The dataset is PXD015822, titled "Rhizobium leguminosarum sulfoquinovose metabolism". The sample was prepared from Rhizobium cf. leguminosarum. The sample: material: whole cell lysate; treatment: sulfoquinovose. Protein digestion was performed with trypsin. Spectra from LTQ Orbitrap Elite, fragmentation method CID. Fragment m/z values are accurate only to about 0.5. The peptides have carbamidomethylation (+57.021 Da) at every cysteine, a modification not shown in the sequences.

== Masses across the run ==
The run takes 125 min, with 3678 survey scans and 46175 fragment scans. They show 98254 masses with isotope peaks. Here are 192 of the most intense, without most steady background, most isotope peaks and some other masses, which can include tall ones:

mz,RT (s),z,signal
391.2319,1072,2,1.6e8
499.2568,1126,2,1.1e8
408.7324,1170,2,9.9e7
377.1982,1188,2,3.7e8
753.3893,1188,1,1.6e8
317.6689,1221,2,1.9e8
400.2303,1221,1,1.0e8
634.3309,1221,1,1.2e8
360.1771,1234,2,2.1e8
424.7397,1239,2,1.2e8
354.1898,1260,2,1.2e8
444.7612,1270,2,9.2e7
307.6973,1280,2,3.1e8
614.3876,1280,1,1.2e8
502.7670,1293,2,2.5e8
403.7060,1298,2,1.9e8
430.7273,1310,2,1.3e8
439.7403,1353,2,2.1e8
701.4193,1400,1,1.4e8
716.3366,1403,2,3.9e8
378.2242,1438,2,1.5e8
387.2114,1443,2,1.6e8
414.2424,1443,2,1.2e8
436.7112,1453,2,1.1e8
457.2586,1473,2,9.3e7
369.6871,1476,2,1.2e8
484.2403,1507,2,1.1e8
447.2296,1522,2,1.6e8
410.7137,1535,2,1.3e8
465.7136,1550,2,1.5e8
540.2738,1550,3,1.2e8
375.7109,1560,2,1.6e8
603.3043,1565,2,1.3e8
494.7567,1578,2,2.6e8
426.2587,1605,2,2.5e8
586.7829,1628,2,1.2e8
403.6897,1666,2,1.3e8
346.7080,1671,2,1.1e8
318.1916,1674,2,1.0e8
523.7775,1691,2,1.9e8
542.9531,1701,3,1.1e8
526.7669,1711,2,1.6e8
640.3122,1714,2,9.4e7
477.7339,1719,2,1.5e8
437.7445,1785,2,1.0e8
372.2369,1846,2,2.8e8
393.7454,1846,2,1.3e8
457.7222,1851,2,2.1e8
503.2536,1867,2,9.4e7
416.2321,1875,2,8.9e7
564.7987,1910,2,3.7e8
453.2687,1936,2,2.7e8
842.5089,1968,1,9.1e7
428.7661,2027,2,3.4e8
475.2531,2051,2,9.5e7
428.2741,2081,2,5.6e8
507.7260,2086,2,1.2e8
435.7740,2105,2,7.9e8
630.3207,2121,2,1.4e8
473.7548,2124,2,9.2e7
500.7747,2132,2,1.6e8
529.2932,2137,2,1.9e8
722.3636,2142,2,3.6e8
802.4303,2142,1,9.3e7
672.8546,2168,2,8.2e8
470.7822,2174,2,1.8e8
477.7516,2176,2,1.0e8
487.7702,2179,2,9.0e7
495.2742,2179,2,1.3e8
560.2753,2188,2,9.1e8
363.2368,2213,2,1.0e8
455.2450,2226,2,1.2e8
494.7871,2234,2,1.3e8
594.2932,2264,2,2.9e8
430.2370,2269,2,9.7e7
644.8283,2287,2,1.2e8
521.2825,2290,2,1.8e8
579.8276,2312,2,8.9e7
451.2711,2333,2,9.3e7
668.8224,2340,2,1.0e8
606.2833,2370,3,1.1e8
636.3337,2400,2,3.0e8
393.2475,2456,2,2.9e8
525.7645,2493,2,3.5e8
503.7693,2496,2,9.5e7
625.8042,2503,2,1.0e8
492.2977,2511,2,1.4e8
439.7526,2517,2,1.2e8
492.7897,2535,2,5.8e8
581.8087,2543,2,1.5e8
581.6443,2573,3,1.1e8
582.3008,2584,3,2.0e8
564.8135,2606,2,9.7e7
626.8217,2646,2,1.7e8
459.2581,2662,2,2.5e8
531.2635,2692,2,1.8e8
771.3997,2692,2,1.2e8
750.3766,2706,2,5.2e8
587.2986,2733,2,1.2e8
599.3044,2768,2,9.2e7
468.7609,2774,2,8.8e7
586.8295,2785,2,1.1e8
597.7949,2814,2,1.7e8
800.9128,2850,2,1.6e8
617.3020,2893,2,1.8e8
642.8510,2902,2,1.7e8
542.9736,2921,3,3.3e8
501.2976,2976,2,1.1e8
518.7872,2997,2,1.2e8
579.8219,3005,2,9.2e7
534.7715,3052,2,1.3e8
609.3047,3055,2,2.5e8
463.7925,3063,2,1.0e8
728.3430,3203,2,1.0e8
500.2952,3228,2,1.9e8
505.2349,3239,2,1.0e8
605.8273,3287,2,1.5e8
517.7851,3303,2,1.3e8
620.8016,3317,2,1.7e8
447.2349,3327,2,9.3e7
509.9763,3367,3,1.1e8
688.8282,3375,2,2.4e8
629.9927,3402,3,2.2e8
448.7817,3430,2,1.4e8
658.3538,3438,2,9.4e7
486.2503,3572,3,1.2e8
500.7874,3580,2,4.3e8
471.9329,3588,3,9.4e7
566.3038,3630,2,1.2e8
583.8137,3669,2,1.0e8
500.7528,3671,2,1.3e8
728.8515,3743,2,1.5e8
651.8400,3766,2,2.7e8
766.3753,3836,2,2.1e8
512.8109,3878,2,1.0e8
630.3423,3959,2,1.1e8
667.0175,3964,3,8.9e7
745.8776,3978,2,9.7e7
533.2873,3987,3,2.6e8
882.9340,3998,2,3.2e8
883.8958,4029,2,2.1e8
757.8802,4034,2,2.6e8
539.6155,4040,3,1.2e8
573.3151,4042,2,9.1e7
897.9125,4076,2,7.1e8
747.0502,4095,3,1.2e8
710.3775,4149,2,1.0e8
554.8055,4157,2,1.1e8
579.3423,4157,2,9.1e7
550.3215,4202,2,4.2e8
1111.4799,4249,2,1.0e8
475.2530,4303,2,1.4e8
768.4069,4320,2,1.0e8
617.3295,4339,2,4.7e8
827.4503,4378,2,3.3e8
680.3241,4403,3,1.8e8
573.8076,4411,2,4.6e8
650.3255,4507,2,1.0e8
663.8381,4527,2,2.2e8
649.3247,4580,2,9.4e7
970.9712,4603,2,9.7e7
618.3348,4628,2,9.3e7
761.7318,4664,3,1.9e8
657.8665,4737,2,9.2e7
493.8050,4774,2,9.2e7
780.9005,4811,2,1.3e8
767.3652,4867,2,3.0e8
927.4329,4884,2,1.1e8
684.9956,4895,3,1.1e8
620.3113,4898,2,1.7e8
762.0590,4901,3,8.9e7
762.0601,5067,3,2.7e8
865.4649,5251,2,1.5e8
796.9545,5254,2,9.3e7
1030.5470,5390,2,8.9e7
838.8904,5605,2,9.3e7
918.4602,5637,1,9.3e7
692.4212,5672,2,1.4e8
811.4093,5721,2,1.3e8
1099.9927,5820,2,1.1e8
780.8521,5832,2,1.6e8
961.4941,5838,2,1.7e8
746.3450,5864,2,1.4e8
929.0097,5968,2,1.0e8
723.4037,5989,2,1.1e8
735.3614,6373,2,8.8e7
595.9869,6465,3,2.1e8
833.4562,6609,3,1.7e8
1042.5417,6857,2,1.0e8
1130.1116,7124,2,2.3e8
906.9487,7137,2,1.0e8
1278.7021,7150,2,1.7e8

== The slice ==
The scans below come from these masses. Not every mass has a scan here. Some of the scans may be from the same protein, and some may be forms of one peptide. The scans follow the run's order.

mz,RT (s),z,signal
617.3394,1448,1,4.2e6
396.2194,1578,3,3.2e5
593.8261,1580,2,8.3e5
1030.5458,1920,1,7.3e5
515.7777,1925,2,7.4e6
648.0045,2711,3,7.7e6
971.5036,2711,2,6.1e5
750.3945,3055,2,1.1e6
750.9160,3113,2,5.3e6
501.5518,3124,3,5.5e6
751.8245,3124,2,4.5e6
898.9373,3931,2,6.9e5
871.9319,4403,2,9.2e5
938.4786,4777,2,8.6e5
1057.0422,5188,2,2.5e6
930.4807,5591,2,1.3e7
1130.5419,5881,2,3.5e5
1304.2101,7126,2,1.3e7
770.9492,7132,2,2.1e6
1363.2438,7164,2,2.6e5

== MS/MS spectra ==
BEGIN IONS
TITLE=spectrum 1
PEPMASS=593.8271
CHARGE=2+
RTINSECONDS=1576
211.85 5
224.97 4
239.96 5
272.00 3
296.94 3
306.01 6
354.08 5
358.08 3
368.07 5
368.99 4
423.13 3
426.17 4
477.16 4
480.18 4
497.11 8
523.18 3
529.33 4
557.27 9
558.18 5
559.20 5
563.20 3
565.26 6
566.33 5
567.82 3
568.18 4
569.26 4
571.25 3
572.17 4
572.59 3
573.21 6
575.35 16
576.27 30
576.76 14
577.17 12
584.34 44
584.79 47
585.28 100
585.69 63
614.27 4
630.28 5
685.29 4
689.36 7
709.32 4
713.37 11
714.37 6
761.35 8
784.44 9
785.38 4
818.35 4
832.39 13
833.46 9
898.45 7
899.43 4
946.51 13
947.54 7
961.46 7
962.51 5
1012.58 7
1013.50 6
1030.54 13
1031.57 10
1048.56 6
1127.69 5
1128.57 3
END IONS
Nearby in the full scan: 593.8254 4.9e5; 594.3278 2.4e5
Matched peaks: y5 573.21, y6 630.28, y7 761.35, y10 1030.54, b4 426.17, b5 557.27, b6 614.27, b7 713.37, b8 784.44, b9 898.45, a5 529.33, precursor-H2O^2 585.28, precursor-NH3^2 585.69, b7 isotope 714.37, b8 isotope 785.38, b9 isotope 899.43, y10 isotope 1031.57
Sequences that fit:
1. RGVIMGVANNR	0.99
Source protein: Enoyl-[acyl-carrier-protein] reductase [NADH] (fabI, A0A444HUD9, Rhizobium leguminosarum)

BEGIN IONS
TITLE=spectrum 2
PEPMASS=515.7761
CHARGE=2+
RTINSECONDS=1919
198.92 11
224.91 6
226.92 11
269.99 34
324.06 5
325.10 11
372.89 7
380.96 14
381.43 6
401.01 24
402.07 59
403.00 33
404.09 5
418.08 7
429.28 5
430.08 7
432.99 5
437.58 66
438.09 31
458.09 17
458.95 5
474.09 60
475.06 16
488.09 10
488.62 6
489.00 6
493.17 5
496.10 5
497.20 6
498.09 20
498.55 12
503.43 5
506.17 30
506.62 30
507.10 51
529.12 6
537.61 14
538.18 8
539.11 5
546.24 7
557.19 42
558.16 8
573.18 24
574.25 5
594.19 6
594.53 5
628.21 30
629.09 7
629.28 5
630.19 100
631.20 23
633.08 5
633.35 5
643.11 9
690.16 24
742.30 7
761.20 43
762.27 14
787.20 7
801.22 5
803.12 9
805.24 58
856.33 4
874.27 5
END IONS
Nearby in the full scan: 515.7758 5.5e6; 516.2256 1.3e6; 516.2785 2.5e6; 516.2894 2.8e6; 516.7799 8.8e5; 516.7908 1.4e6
Relative to scan 1, this peptide measures about 156.10 Da lighter. Recurring here: that scan's y5, y6 and y7. Shifted by that mass: scan 1's b4 to 269.99 (b3 here), b5 to 401.01 (b4 here), b6 to 458.09 (b5 here), b7 to 557.19 (b6 here), b8 to 628.21 (b7 here).
Matched peaks: y4 474.09, y5 573.18, y6 630.19, y7 761.20, y7^2 380.96, y8 874.27, y8^2 437.58, b3 269.99, b4 401.01, b5 458.09, b6 557.19, b7 628.21, b8 742.30, b9 856.33, a5 430.08, precursor-H2O^2 507.10, b5 isotope 458.95, y4 isotope 475.06, b6 isotope 558.16, y5 isotope 574.25, b7 isotope 629.09, y6 isotope 631.20, y7 isotope 762.27
Sequences that fit:
1. GVIMGVANNR	0.99
Source protein: Enoyl-[acyl-carrier-protein] reductase [NADH] (fabI, A0A444HUD9, Rhizobium leguminosarum)

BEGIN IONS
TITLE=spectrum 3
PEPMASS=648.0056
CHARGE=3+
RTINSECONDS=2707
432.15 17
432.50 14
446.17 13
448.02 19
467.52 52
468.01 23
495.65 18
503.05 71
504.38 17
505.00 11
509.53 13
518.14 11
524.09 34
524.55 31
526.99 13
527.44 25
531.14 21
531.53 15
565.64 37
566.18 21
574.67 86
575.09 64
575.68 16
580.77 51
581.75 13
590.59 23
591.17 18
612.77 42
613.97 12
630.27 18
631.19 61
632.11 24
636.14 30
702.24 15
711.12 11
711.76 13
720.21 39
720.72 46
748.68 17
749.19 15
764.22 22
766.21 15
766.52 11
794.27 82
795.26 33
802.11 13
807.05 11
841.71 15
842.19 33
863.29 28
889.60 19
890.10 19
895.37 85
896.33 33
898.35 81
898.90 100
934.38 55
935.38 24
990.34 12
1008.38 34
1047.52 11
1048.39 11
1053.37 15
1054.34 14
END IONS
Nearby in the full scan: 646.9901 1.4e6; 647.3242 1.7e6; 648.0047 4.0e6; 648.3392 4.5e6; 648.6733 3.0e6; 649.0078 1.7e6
Matched peaks: y4 446.17, y5 503.05, y6 631.19, y7 794.27, y8 895.37, y9 1008.38, b8 764.22, b9 863.29, b9^2 432.15, b10 934.38, b10^2 467.52, b11 1047.52, b11^2 524.09, b12^2 574.67, b14^2 720.72, b15^2 748.68, b17^2 842.19, b18^2 898.90, y6 isotope 632.11, y7 isotope 795.26, y8 isotope 896.33, b10 isotope 935.38
Sequences that fit:
1. AIHAQGGEVALTYQGDALK	0.99
Source protein: Enoyl-[acyl-carrier-protein] reductase [NADH] (fabI, A0A444HUD9, Rhizobium leguminosarum)

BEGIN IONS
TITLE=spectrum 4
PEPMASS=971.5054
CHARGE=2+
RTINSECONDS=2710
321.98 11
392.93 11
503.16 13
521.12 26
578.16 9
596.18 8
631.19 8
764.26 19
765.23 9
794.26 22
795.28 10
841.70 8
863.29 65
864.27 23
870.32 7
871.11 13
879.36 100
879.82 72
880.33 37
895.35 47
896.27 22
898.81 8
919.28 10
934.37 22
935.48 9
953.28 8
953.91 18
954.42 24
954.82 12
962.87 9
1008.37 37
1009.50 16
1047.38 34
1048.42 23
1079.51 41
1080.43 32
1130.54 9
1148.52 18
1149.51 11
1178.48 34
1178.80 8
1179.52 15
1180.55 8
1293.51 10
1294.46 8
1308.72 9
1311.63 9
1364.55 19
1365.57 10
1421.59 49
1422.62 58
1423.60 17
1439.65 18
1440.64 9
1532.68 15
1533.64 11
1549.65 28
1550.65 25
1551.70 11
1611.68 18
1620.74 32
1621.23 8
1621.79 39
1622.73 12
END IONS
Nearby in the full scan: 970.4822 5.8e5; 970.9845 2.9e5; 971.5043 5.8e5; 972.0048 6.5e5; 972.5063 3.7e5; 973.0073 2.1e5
The same neutral mass as scan 3, at another charge and at about the same time. Recurring here: that scan's b10, b11, b17^2, b18^2, y6, y7, y8 and y9.
Matched peaks: y6 631.19, y7 794.26, y8 895.35, y9 1008.37, y10 1079.51, y11 1178.48, y13 1364.55, y14 1421.59, y15 1549.65, y16 1620.74, y17^2 879.36, b3 321.98, b5 521.12, b6 578.16, b8 764.26, b9 863.29, b10 934.37, b11 1047.38, b12 1148.52, b13 1311.63, b14 1439.65, b16 1611.68, b17^2 841.70, b18^2 898.81, y15-NH3 1532.68, y17-H2O^2 870.32, b12-H2O 1130.54, b13-H2O 1293.51, b14-NH3 1422.62, y5 or b5-H2O 503.16, b8 isotope 765.23, y7 isotope 795.28, b9 isotope 864.27, y8 isotope 896.27, b10 isotope 935.48, y9 isotope 1009.50, b11 isotope 1048.42, y10 isotope 1080.43, b12 isotope 1149.51, y13 isotope 1365.57, b14-NH3 isotope 1423.60, b14 isotope 1440.64, y15-NH3 isotope 1533.64, y15 isotope 1550.65
Sequences that fit:
1. AIHAQGGEVALTYQGDALK	0.99
Source protein: Enoyl-[acyl-carrier-protein] reductase [NADH] (fabI, A0A444HUD9, Rhizobium leguminosarum)

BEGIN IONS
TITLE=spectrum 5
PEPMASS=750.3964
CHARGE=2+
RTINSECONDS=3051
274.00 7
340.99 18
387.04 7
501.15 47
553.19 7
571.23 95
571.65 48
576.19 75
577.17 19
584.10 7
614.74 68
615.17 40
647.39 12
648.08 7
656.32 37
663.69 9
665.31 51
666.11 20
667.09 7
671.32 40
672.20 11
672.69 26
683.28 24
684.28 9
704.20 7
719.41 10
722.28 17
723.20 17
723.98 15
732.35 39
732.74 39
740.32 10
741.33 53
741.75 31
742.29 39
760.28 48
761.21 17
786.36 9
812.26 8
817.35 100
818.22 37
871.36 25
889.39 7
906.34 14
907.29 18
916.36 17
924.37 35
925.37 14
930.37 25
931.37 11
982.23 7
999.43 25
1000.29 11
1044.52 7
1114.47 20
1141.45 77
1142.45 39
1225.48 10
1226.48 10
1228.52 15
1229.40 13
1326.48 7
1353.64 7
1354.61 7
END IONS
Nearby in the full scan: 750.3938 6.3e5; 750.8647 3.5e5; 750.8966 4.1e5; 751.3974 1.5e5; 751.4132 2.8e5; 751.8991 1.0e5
Matched peaks: y5 576.19, y7 760.28, y8 817.35, y9 930.37, y10 1044.52, y11 1141.45, y11^2 571.23, y12 1228.52, y12^2 614.74, b7 683.28, b8 740.32, b10 924.37, b13 1225.48, b14 1353.64, b4-H2O 340.99, b6-NH3 553.19, b8-H2O 722.28, b10-H2O 906.34, b10-NH3 907.29, y13^2 or b7-H2O 665.31, precursor-H2O^2 741.33, y5 isotope 577.17, b7 isotope 684.28, y7 isotope 761.21, y8 isotope 818.22, b10 isotope 925.37, y9 isotope 931.37, y11 isotope 1142.45, y12 isotope 1229.40, b14 isotope 1354.61
Sequences that fit:
1. GLTSPNLGPSPGFQK	0.99
Source protein: Dehydratase (GUK36_14755, A0A444I8G7, Rhizobium leguminosarum)

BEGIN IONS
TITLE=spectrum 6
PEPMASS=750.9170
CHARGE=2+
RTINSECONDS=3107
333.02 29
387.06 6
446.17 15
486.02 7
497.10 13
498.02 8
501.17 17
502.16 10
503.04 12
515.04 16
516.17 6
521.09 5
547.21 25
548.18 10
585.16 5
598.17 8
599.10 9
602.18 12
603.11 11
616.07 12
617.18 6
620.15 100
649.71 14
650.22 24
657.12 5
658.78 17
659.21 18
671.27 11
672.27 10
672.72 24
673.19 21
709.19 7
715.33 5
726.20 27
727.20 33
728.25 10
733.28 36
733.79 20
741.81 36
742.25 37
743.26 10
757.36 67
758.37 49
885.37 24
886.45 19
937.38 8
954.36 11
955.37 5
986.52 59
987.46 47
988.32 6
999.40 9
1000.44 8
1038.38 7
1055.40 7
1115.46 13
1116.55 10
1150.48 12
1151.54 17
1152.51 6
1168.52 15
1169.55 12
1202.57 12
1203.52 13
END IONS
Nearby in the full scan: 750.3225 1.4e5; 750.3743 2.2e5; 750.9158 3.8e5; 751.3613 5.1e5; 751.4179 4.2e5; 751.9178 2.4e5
Matched peaks: y3 333.02, y4 446.17, y5 547.21, y7 757.36, y8 885.37, y9 986.52, y10 1115.46, y11 1202.57, y12^2 658.78, y13^2 715.33, b5 515.04, b6 616.07, b9 954.36, b10 1055.40, b11 1168.52, b5-H2O 497.10, b6-H2O 598.17, b6-NH3 599.10, b7-H2O 726.20, b7-NH3 727.20, b9-NH3 937.38, b10-NH3 1038.38, b11-H2O 1150.48, b11-NH3 1151.54, precursor-H2O^2 742.25, b5 isotope 516.17, y5 isotope 548.18, b6 isotope 617.18, b7-NH3 isotope 728.25, b9 isotope 955.37, y9 isotope 987.46, y10 isotope 1116.55, b11-NH3 isotope 1152.51, b11 isotope 1169.55
Sequences that fit:
1. ALNSETQPITISVK	0.99
Source protein: Biopolymer transport protein ExbD (tolR, A0A154IL41, Rhizobium leguminosarum)

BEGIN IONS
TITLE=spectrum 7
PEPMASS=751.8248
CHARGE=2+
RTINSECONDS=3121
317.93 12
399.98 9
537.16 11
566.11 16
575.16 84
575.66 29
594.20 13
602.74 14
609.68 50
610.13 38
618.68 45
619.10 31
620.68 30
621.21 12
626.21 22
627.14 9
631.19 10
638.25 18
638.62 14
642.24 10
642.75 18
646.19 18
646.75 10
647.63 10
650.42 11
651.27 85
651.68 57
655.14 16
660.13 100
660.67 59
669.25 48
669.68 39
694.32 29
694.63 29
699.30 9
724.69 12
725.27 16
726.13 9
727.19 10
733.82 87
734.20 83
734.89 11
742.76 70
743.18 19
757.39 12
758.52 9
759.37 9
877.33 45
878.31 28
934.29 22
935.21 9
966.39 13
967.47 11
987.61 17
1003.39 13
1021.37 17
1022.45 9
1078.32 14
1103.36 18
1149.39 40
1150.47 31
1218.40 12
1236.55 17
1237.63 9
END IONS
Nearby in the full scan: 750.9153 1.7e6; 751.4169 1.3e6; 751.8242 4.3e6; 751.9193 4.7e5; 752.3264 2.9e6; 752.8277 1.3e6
Matched peaks: y7 626.21, y10 966.39, y11 1103.36, y12^2 620.68, y13^2 694.32, b3 399.98, b4 537.16, b5 594.20, b7 877.33, b8 934.29, b9 1021.37, b10 1078.32, b11 1149.39, b11^2 575.16, b12 1236.55, b12^2 618.68, b13^2 669.25, b9-H2O 1003.39, b12-H2O 1218.40, a5 566.11, precursor-H2O^2 742.76, y7 isotope 627.14, b7 isotope 878.31, b8 isotope 935.21, b9 isotope 1022.45, b11 isotope 1150.47, b12 isotope 1237.63
Sequences that fit:
1. DFHHGPWGSGASTF	0.99
Source protein: 6-phosphogluconate dehydrogenase, decarboxylating (gndA, A0A7Y2W7N8, Rhizobium laguerreae)

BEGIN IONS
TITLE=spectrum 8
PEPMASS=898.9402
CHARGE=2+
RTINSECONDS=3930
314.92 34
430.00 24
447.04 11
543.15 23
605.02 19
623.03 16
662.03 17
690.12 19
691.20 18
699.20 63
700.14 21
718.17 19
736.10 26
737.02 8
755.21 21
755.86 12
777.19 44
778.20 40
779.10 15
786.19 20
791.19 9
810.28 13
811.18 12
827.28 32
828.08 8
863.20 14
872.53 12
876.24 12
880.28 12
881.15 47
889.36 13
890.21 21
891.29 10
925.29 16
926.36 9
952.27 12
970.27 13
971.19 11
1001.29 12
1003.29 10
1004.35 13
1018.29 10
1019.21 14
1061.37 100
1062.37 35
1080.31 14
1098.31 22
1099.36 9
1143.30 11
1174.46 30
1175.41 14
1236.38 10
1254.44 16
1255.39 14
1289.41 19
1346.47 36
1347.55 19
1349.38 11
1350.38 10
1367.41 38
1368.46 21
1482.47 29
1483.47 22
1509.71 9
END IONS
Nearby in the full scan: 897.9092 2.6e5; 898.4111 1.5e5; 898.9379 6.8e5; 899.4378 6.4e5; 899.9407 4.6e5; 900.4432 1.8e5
Matched peaks: no ion series assigned
Sequences that fit: unidentified

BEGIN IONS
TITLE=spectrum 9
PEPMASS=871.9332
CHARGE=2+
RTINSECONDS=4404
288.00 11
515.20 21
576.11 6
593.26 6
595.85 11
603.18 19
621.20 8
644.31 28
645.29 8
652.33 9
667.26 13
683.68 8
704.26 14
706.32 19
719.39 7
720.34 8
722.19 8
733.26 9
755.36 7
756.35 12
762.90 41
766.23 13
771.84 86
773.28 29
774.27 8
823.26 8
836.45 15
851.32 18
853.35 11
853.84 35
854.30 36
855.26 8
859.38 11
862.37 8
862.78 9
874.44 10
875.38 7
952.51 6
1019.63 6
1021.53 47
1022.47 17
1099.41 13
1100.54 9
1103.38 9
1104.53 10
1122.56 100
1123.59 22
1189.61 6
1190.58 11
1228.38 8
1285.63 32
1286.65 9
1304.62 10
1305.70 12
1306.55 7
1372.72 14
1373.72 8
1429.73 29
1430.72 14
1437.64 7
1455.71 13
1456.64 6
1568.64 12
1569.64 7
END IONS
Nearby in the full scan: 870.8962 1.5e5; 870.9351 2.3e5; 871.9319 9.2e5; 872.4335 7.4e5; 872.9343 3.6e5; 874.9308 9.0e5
Matched peaks: y2 288.00, y4 515.20, y5 644.31, y6 773.28, y7 874.44, y8 1021.53, y9 1122.56, y10 1285.63, y11 1372.72, y12 1429.73, y13^2 771.84, y14^2 836.45, b6 621.20, b7 722.19, b10 1099.41, b11 1228.38, b13 1455.71, b14 1568.64, y6-H2O 755.36, y6-NH3 756.35, y9-H2O 1104.53, y13-H2O^2 762.90, b6-H2O 603.18, b7-H2O 704.26, b8-H2O 851.32, b9-H2O 952.51, b13-H2O 1437.64, a6 593.26, precursor-H2O^2 862.78, y5 isotope 645.29, y6 isotope 774.27, y7 isotope 875.38, y8 isotope 1022.47, b10 isotope 1100.54, y9 isotope 1123.59, y10 isotope 1286.65, y11 isotope 1373.72, y12 isotope 1430.72, b13 isotope 1456.64, b14 isotope 1569.64
Sequences that fit:
1. AEIGSYTFTEENIIR	0.99
Source protein: Dehydratase (GUK36_14755, A0A444I8G7, Rhizobium leguminosarum)

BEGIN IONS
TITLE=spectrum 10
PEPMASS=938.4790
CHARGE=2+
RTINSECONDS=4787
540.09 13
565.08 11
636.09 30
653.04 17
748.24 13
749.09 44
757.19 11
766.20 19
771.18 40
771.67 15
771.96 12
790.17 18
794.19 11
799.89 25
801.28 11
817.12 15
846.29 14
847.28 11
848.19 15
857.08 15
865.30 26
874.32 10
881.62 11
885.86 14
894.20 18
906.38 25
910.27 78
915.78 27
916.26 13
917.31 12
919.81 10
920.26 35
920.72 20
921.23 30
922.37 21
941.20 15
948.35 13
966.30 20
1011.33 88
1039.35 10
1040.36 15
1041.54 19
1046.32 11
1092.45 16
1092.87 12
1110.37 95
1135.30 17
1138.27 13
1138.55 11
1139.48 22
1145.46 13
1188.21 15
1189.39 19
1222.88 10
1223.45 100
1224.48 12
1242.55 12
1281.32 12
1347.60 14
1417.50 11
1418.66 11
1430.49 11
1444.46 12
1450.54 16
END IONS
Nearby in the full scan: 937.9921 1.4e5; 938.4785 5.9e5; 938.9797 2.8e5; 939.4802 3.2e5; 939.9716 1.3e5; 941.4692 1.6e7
Matched peaks: y8 910.27, y9 1011.33, y10 1110.37, y11 1223.45, y13 1450.54, b6 540.09, b7 653.04, b8 766.20, b9 865.30, b10 966.30, b7-NH3 636.09, b8-H2O 748.24, b10-H2O 948.35, y11 isotope 1224.48
Sequences that fit:
1. APDAANLIVTPAFSDM(+15.99)VK	0.90
Source protein: 6-phosphogluconate dehydrogenase, decarboxylating (gndA, A0A7Y2W7N8, Rhizobium laguerreae)

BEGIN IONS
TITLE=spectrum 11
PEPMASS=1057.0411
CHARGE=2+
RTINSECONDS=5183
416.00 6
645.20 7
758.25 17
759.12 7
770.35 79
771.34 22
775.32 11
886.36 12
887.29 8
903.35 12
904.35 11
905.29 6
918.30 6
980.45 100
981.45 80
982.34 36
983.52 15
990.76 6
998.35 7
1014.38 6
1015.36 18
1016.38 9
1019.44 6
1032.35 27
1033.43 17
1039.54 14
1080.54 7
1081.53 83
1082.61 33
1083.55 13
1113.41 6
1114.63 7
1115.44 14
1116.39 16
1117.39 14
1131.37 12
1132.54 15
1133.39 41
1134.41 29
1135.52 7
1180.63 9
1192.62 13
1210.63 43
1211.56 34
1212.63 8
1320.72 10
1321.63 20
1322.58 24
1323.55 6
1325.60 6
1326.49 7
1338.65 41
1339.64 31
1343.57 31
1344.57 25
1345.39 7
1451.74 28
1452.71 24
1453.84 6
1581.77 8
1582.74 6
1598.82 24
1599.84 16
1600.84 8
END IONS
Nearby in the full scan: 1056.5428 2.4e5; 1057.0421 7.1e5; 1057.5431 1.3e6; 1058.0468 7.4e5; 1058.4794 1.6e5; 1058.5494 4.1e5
Matched peaks: y8 770.35, y10 980.45, y11 1081.53, y12 1210.63, y13 1338.65, y14 1451.74, y15 1598.82, b4 416.00, b7 775.32, b8 903.35, b9 1032.35, b10 1133.39, b12 1343.57, b15 1582.74, y12-H2O 1192.62, y13-H2O 1320.72, y13-NH3 1321.63, y15-NH3 1581.77, b6-NH3 645.20, b7-NH3 758.25, b8-NH3 886.36, b9-H2O 1014.38, b9-NH3 1015.36, b10-H2O 1115.44, b10-NH3 1116.39, b12-H2O 1325.60, b12-NH3 1326.49, b7-NH3 isotope 759.12, y8 isotope 771.34, b8-NH3 isotope 887.29, b9-NH3 isotope 1016.38, b9 isotope 1033.43, y11 isotope 1082.61, b10-NH3 isotope 1117.39, b10 isotope 1134.41, y12 isotope 1211.56, y13 isotope 1339.64, b12 isotope 1344.57, y14 isotope 1452.71, y15 isotope 1599.84
Sequences that fit:
1. NDGEVFLQETPIPAAEIAAK	0.90
Source protein: Biopolymer transport protein ExbD (tolR, A0A154IL41, Rhizobium leguminosarum)

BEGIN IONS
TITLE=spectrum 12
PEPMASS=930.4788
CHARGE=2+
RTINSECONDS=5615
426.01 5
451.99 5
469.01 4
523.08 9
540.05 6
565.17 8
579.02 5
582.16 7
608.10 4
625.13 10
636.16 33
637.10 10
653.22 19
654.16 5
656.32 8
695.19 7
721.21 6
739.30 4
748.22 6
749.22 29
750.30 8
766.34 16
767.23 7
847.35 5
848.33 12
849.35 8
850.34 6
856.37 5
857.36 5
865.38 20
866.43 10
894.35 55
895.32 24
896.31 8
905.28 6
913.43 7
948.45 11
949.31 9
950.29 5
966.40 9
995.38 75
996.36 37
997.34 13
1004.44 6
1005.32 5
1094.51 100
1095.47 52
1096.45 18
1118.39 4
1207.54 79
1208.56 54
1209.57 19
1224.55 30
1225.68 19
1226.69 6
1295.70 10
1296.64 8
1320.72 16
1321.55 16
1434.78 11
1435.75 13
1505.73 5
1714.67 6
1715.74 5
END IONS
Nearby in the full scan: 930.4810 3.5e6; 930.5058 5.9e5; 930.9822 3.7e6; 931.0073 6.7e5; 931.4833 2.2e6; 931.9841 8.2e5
Relative to scan 10, the neutral mass is about 16.00 Da lighter. Shared peaks include scan 10's b6, b7, b8, b9 and b10. Shifted by that mass: that scan's y8 to 894.35, y9 to 995.38, y10 to 1094.51, y11 to 1207.54, y13 to 1434.78.
Matched peaks: y8 894.35, y9 995.38, y10 1094.51, y11 1207.54, y12 1320.72, y13 1434.78, y14 1505.73, b5 426.01, b6 540.05, b7 653.22, b8 766.34, b9 865.38, b10 966.40, b6-NH3 523.08, b7-NH3 636.16, b8-H2O 748.22, b8-NH3 749.22, b9-H2O 847.35, b9-NH3 848.33, b10-H2O 948.45, b7-NH3 isotope 637.10, b7 isotope 654.16, b8-NH3 isotope 750.30, b8 isotope 767.23, b9-NH3 isotope 849.35, b9 isotope 866.43, y8 isotope 895.32, y9 isotope 996.36, y10 isotope 1095.47, y11 isotope 1208.56, y12 isotope 1321.55
Sequences that fit:
1. APDAANLIVTPAFSDMVK	0.99
Source protein: 6-phosphogluconate dehydrogenase, decarboxylating (gndA, A0A7Y2W7N8, Rhizobium laguerreae)

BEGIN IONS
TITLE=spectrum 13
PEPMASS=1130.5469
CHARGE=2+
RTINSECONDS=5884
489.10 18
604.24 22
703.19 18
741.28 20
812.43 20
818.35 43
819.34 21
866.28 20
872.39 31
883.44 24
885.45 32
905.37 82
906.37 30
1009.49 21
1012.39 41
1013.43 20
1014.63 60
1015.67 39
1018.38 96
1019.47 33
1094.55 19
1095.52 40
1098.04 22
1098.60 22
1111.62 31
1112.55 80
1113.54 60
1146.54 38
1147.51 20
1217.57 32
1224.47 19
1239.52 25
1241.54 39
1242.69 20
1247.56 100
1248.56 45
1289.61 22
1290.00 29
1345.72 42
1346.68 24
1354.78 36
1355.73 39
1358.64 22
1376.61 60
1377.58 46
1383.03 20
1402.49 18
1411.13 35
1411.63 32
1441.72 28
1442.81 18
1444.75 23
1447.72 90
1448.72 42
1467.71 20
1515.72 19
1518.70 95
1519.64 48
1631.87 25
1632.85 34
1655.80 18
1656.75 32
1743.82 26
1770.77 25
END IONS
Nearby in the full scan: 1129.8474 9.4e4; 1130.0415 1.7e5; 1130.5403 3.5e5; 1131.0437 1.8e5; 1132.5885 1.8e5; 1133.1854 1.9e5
Matched peaks: y5 489.10, y6 604.24, y7 703.19, y8 818.35, y9 905.37, y10 1018.38, y11 1146.54, y12 1247.56, y13 1376.61, y14 1447.72, y15 1518.70, y16 1631.87, b7 741.28, b8 812.43, b9 883.44, b10 1012.39, b12 1241.54, b13 1354.78, b14 1441.72, b16 1655.80, b17 1770.77, y13-H2O 1358.64, b11-H2O 1095.52, b12-NH3 1224.47, b9-NH3 or y17^2 866.28, y8 isotope 819.34, y9 isotope 906.37, b10 isotope 1013.43, y10 isotope 1019.47, y11 isotope 1147.51, b12 isotope 1242.69, y12 isotope 1248.56, y13 isotope 1377.58, b14 isotope 1442.81, y14 isotope 1448.72, y15 isotope 1519.64
Sequences that fit:
1. NGLEDVIAAETQLSDVDGEAGR as its M+1 isotope	0.90
Source protein: Citrate synthase (A4U53_19310, A0A179BUB5, Rhizobium leguminosarum)

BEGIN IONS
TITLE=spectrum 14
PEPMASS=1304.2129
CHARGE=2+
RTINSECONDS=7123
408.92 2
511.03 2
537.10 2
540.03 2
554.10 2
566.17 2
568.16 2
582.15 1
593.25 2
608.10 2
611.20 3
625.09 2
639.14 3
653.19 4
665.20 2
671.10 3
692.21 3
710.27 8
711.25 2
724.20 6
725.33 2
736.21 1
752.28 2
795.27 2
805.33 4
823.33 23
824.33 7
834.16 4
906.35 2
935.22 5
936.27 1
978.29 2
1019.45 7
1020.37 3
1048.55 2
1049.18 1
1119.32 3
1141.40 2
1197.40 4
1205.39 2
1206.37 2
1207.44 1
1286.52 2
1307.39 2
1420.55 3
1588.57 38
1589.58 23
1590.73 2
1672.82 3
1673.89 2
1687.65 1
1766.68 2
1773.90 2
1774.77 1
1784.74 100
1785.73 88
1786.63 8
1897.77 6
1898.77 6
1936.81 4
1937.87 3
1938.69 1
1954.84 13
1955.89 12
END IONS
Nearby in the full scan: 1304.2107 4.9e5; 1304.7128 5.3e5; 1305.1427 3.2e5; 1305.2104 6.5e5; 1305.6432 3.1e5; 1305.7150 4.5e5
Matched peaks: y5 671.10, y6 834.16, y7 935.22, y9 1119.32, y10 1206.37, y11 1307.39, y12 1420.55, y14 1588.57, y16 1784.74, y17 1897.77, y18 1954.84, b7 582.15, b8 653.19, b9 710.27, b10 823.33, b12 1019.45, b19 1672.82, b20 1773.90, y16-H2O 1766.68, b9-H2O 692.21, b10-H2O 805.33, a7 554.10, a8 625.09, a10 795.27, b9 isotope 711.25, b10 isotope 824.33, y7 isotope 936.27, b12 isotope 1020.37, y10 isotope 1207.44, y14 isotope 1589.58, b19 isotope 1673.89, b20 isotope 1774.77, y16 isotope 1785.73, y17 isotope 1898.77, y18 isotope 1955.89
Sequences that fit:
1. VVGAAIAAGLPVPALTSALTYFDAYR	0.99
Source protein: 6-phosphogluconate dehydrogenase, decarboxylating (gndA, A0A7Y2W7N8, Rhizobium laguerreae)

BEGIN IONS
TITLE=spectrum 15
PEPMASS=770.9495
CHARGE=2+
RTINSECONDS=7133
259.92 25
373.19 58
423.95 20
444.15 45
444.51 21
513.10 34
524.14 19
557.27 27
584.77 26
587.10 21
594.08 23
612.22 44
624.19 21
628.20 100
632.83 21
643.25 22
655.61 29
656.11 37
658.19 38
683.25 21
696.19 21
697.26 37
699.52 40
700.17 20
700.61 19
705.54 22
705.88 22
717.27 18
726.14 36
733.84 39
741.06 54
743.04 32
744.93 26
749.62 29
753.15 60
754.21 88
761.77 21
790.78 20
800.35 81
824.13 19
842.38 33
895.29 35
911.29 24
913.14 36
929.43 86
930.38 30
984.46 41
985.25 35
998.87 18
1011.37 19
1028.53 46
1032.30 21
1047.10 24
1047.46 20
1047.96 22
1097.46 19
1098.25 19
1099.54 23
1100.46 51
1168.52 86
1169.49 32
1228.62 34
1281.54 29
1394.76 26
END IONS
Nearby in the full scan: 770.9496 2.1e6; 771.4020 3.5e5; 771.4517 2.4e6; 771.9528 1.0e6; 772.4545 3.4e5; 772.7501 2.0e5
Matched peaks: y2 259.92, y3 373.19, y4 444.15, y5 557.27, y6 628.20, y7 699.52, y8 800.35, y9 929.43, y10 1028.53, y11 1099.54, y12 1228.62, b6 513.10, b7 612.22, b9 842.38, b11 984.46, b12 1097.46, b13 1168.52, b14 1281.54, b15 1394.76, b5-H2O 423.95, b7-H2O 594.08, precursor-H2O^2 761.77, y9 isotope 930.38, b13 isotope 1169.49
Sequences that fit:
1. GALAEAVETAALAILK	0.99
Source protein: Citrate synthase (A4U53_19310, A0A179BUB5, Rhizobium leguminosarum)

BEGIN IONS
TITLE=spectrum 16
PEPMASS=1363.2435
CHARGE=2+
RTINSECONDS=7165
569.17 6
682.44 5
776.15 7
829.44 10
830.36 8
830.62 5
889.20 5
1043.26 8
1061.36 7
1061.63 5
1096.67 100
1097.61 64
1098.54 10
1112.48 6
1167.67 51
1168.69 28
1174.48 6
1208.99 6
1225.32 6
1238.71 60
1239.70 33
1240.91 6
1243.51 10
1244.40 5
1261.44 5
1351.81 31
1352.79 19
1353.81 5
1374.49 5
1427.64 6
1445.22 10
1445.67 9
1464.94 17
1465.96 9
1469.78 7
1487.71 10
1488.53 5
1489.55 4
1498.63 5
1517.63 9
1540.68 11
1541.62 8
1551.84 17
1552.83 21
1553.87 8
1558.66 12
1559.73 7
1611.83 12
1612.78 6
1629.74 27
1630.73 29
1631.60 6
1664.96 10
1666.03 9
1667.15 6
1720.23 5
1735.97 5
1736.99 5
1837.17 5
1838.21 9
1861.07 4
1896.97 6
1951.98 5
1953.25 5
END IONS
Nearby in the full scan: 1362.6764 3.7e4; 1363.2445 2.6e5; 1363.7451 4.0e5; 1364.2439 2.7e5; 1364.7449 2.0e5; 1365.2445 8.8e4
Matched peaks: y6 682.44, y7 829.44, y10 1096.67, y11 1167.67, y12 1238.71, y13 1351.81, y14 1464.94, y15 1551.84, y16 1664.96, y17 1735.97, y18 1837.17, y19 1951.98, b8 889.20, b10 1061.36, b11 1174.48, b12 1261.44, b13 1374.49, b14 1487.71, b15 1558.66, b16 1629.74, b19 1896.97, b10-H2O 1043.26, b12-H2O 1243.51, b14-H2O 1469.78, b15-H2O 1540.68, b16-H2O 1611.83, y10 isotope 1097.61, y11 isotope 1168.69, y12 isotope 1239.70, b12-H2O isotope 1244.40, y13 isotope 1352.79, y14 isotope 1465.96, b14 isotope 1488.53, b15-H2O isotope 1541.62, b15 isotope 1559.73, b16-H2O isotope 1612.78, b16 isotope 1630.73, y16 isotope 1666.03, y17 isotope 1736.99
Sequences that fit:
1. LPDGEDFDTALSLLAAPAVFLPAILR	0.99
Source protein: Citrate synthase (A4U53_19310, A0A179BUB5, Rhizobium leguminosarum)

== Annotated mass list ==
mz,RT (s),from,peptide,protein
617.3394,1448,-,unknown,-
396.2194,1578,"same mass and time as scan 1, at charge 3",RGVIMGVANNR,fabI
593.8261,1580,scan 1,RGVIMGVANNR,fabI
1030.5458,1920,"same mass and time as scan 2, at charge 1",GVIMGVANNR,fabI
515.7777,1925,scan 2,GVIMGVANNR,fabI
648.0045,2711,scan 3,AIHAQGGEVALTYQGDALK,fabI
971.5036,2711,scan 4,AIHAQGGEVALTYQGDALK,fabI
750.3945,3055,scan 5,GLTSPNLGPSPGFQK,Dehydratase (A0A444I8G7)
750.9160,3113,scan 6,ALNSETQPITISVK,tolR
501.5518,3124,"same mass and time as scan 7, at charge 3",DFHHGPWGSGASTF,gndA
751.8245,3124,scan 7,DFHHGPWGSGASTF,gndA
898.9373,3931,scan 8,unknown,-
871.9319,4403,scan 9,AEIGSYTFTEENIIR,Dehydratase (A0A444I8G7)
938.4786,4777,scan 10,APDAANLIVTPAFSDM(+15.99)VK,gndA
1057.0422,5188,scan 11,NDGEVFLQETPIPAAEIAAK,tolR
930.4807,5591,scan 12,APDAANLIVTPAFSDMVK,gndA
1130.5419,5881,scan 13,NGLEDVIAAETQLSDVDGEAGR as its M+1 isotope,Citrate synthase (A0A179BUB5)
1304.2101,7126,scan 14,VVGAAIAAGLPVPALTSALTYFDAYR,gndA
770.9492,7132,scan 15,GALAEAVETAALAILK,Citrate synthase (A0A179BUB5)
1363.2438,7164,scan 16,LPDGEDFDTALSLLAAPAVFLPAILR,Citrate synthase (A0A179BUB5)

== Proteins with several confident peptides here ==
- Scans 1, 2, 3 and 4: 3 peptides of Enoyl-[acyl-carrier-protein] reductase [NADH] (fabI, A0A444HUD9, Rhizobium leguminosarum). These scans cover residues 12-22 and 31-49 of its 272 residues.
- Scans 5 and 9: 2 peptides of Dehydratase (GUK36_14755, A0A444I8G7, Rhizobium leguminosarum). These scans cover residues 13-27 and 82-96 of its 155 residues.
- Scans 6 and 11: 2 peptides of Biopolymer transport protein ExbD (tolR, A0A154IL41, Rhizobium leguminosarum). These scans cover residues 67-100 of its 151 residues.
- Scans 7, 10, 12 and 14: 3 peptides of 6-phosphogluconate dehydrogenase, decarboxylating (gndA, A0A7Y2W7N8, Rhizobium laguerreae). These scans cover residues 384-401, 410-435 and 463-476 of its 476 residues.
- Scans 13, 15 and 16: 3 peptides of Citrate synthase (A4U53_19310, A0A179BUB5, Rhizobium leguminosarum). These scans cover residues 3-24, 100-125 and 277-292 of its 362 residues.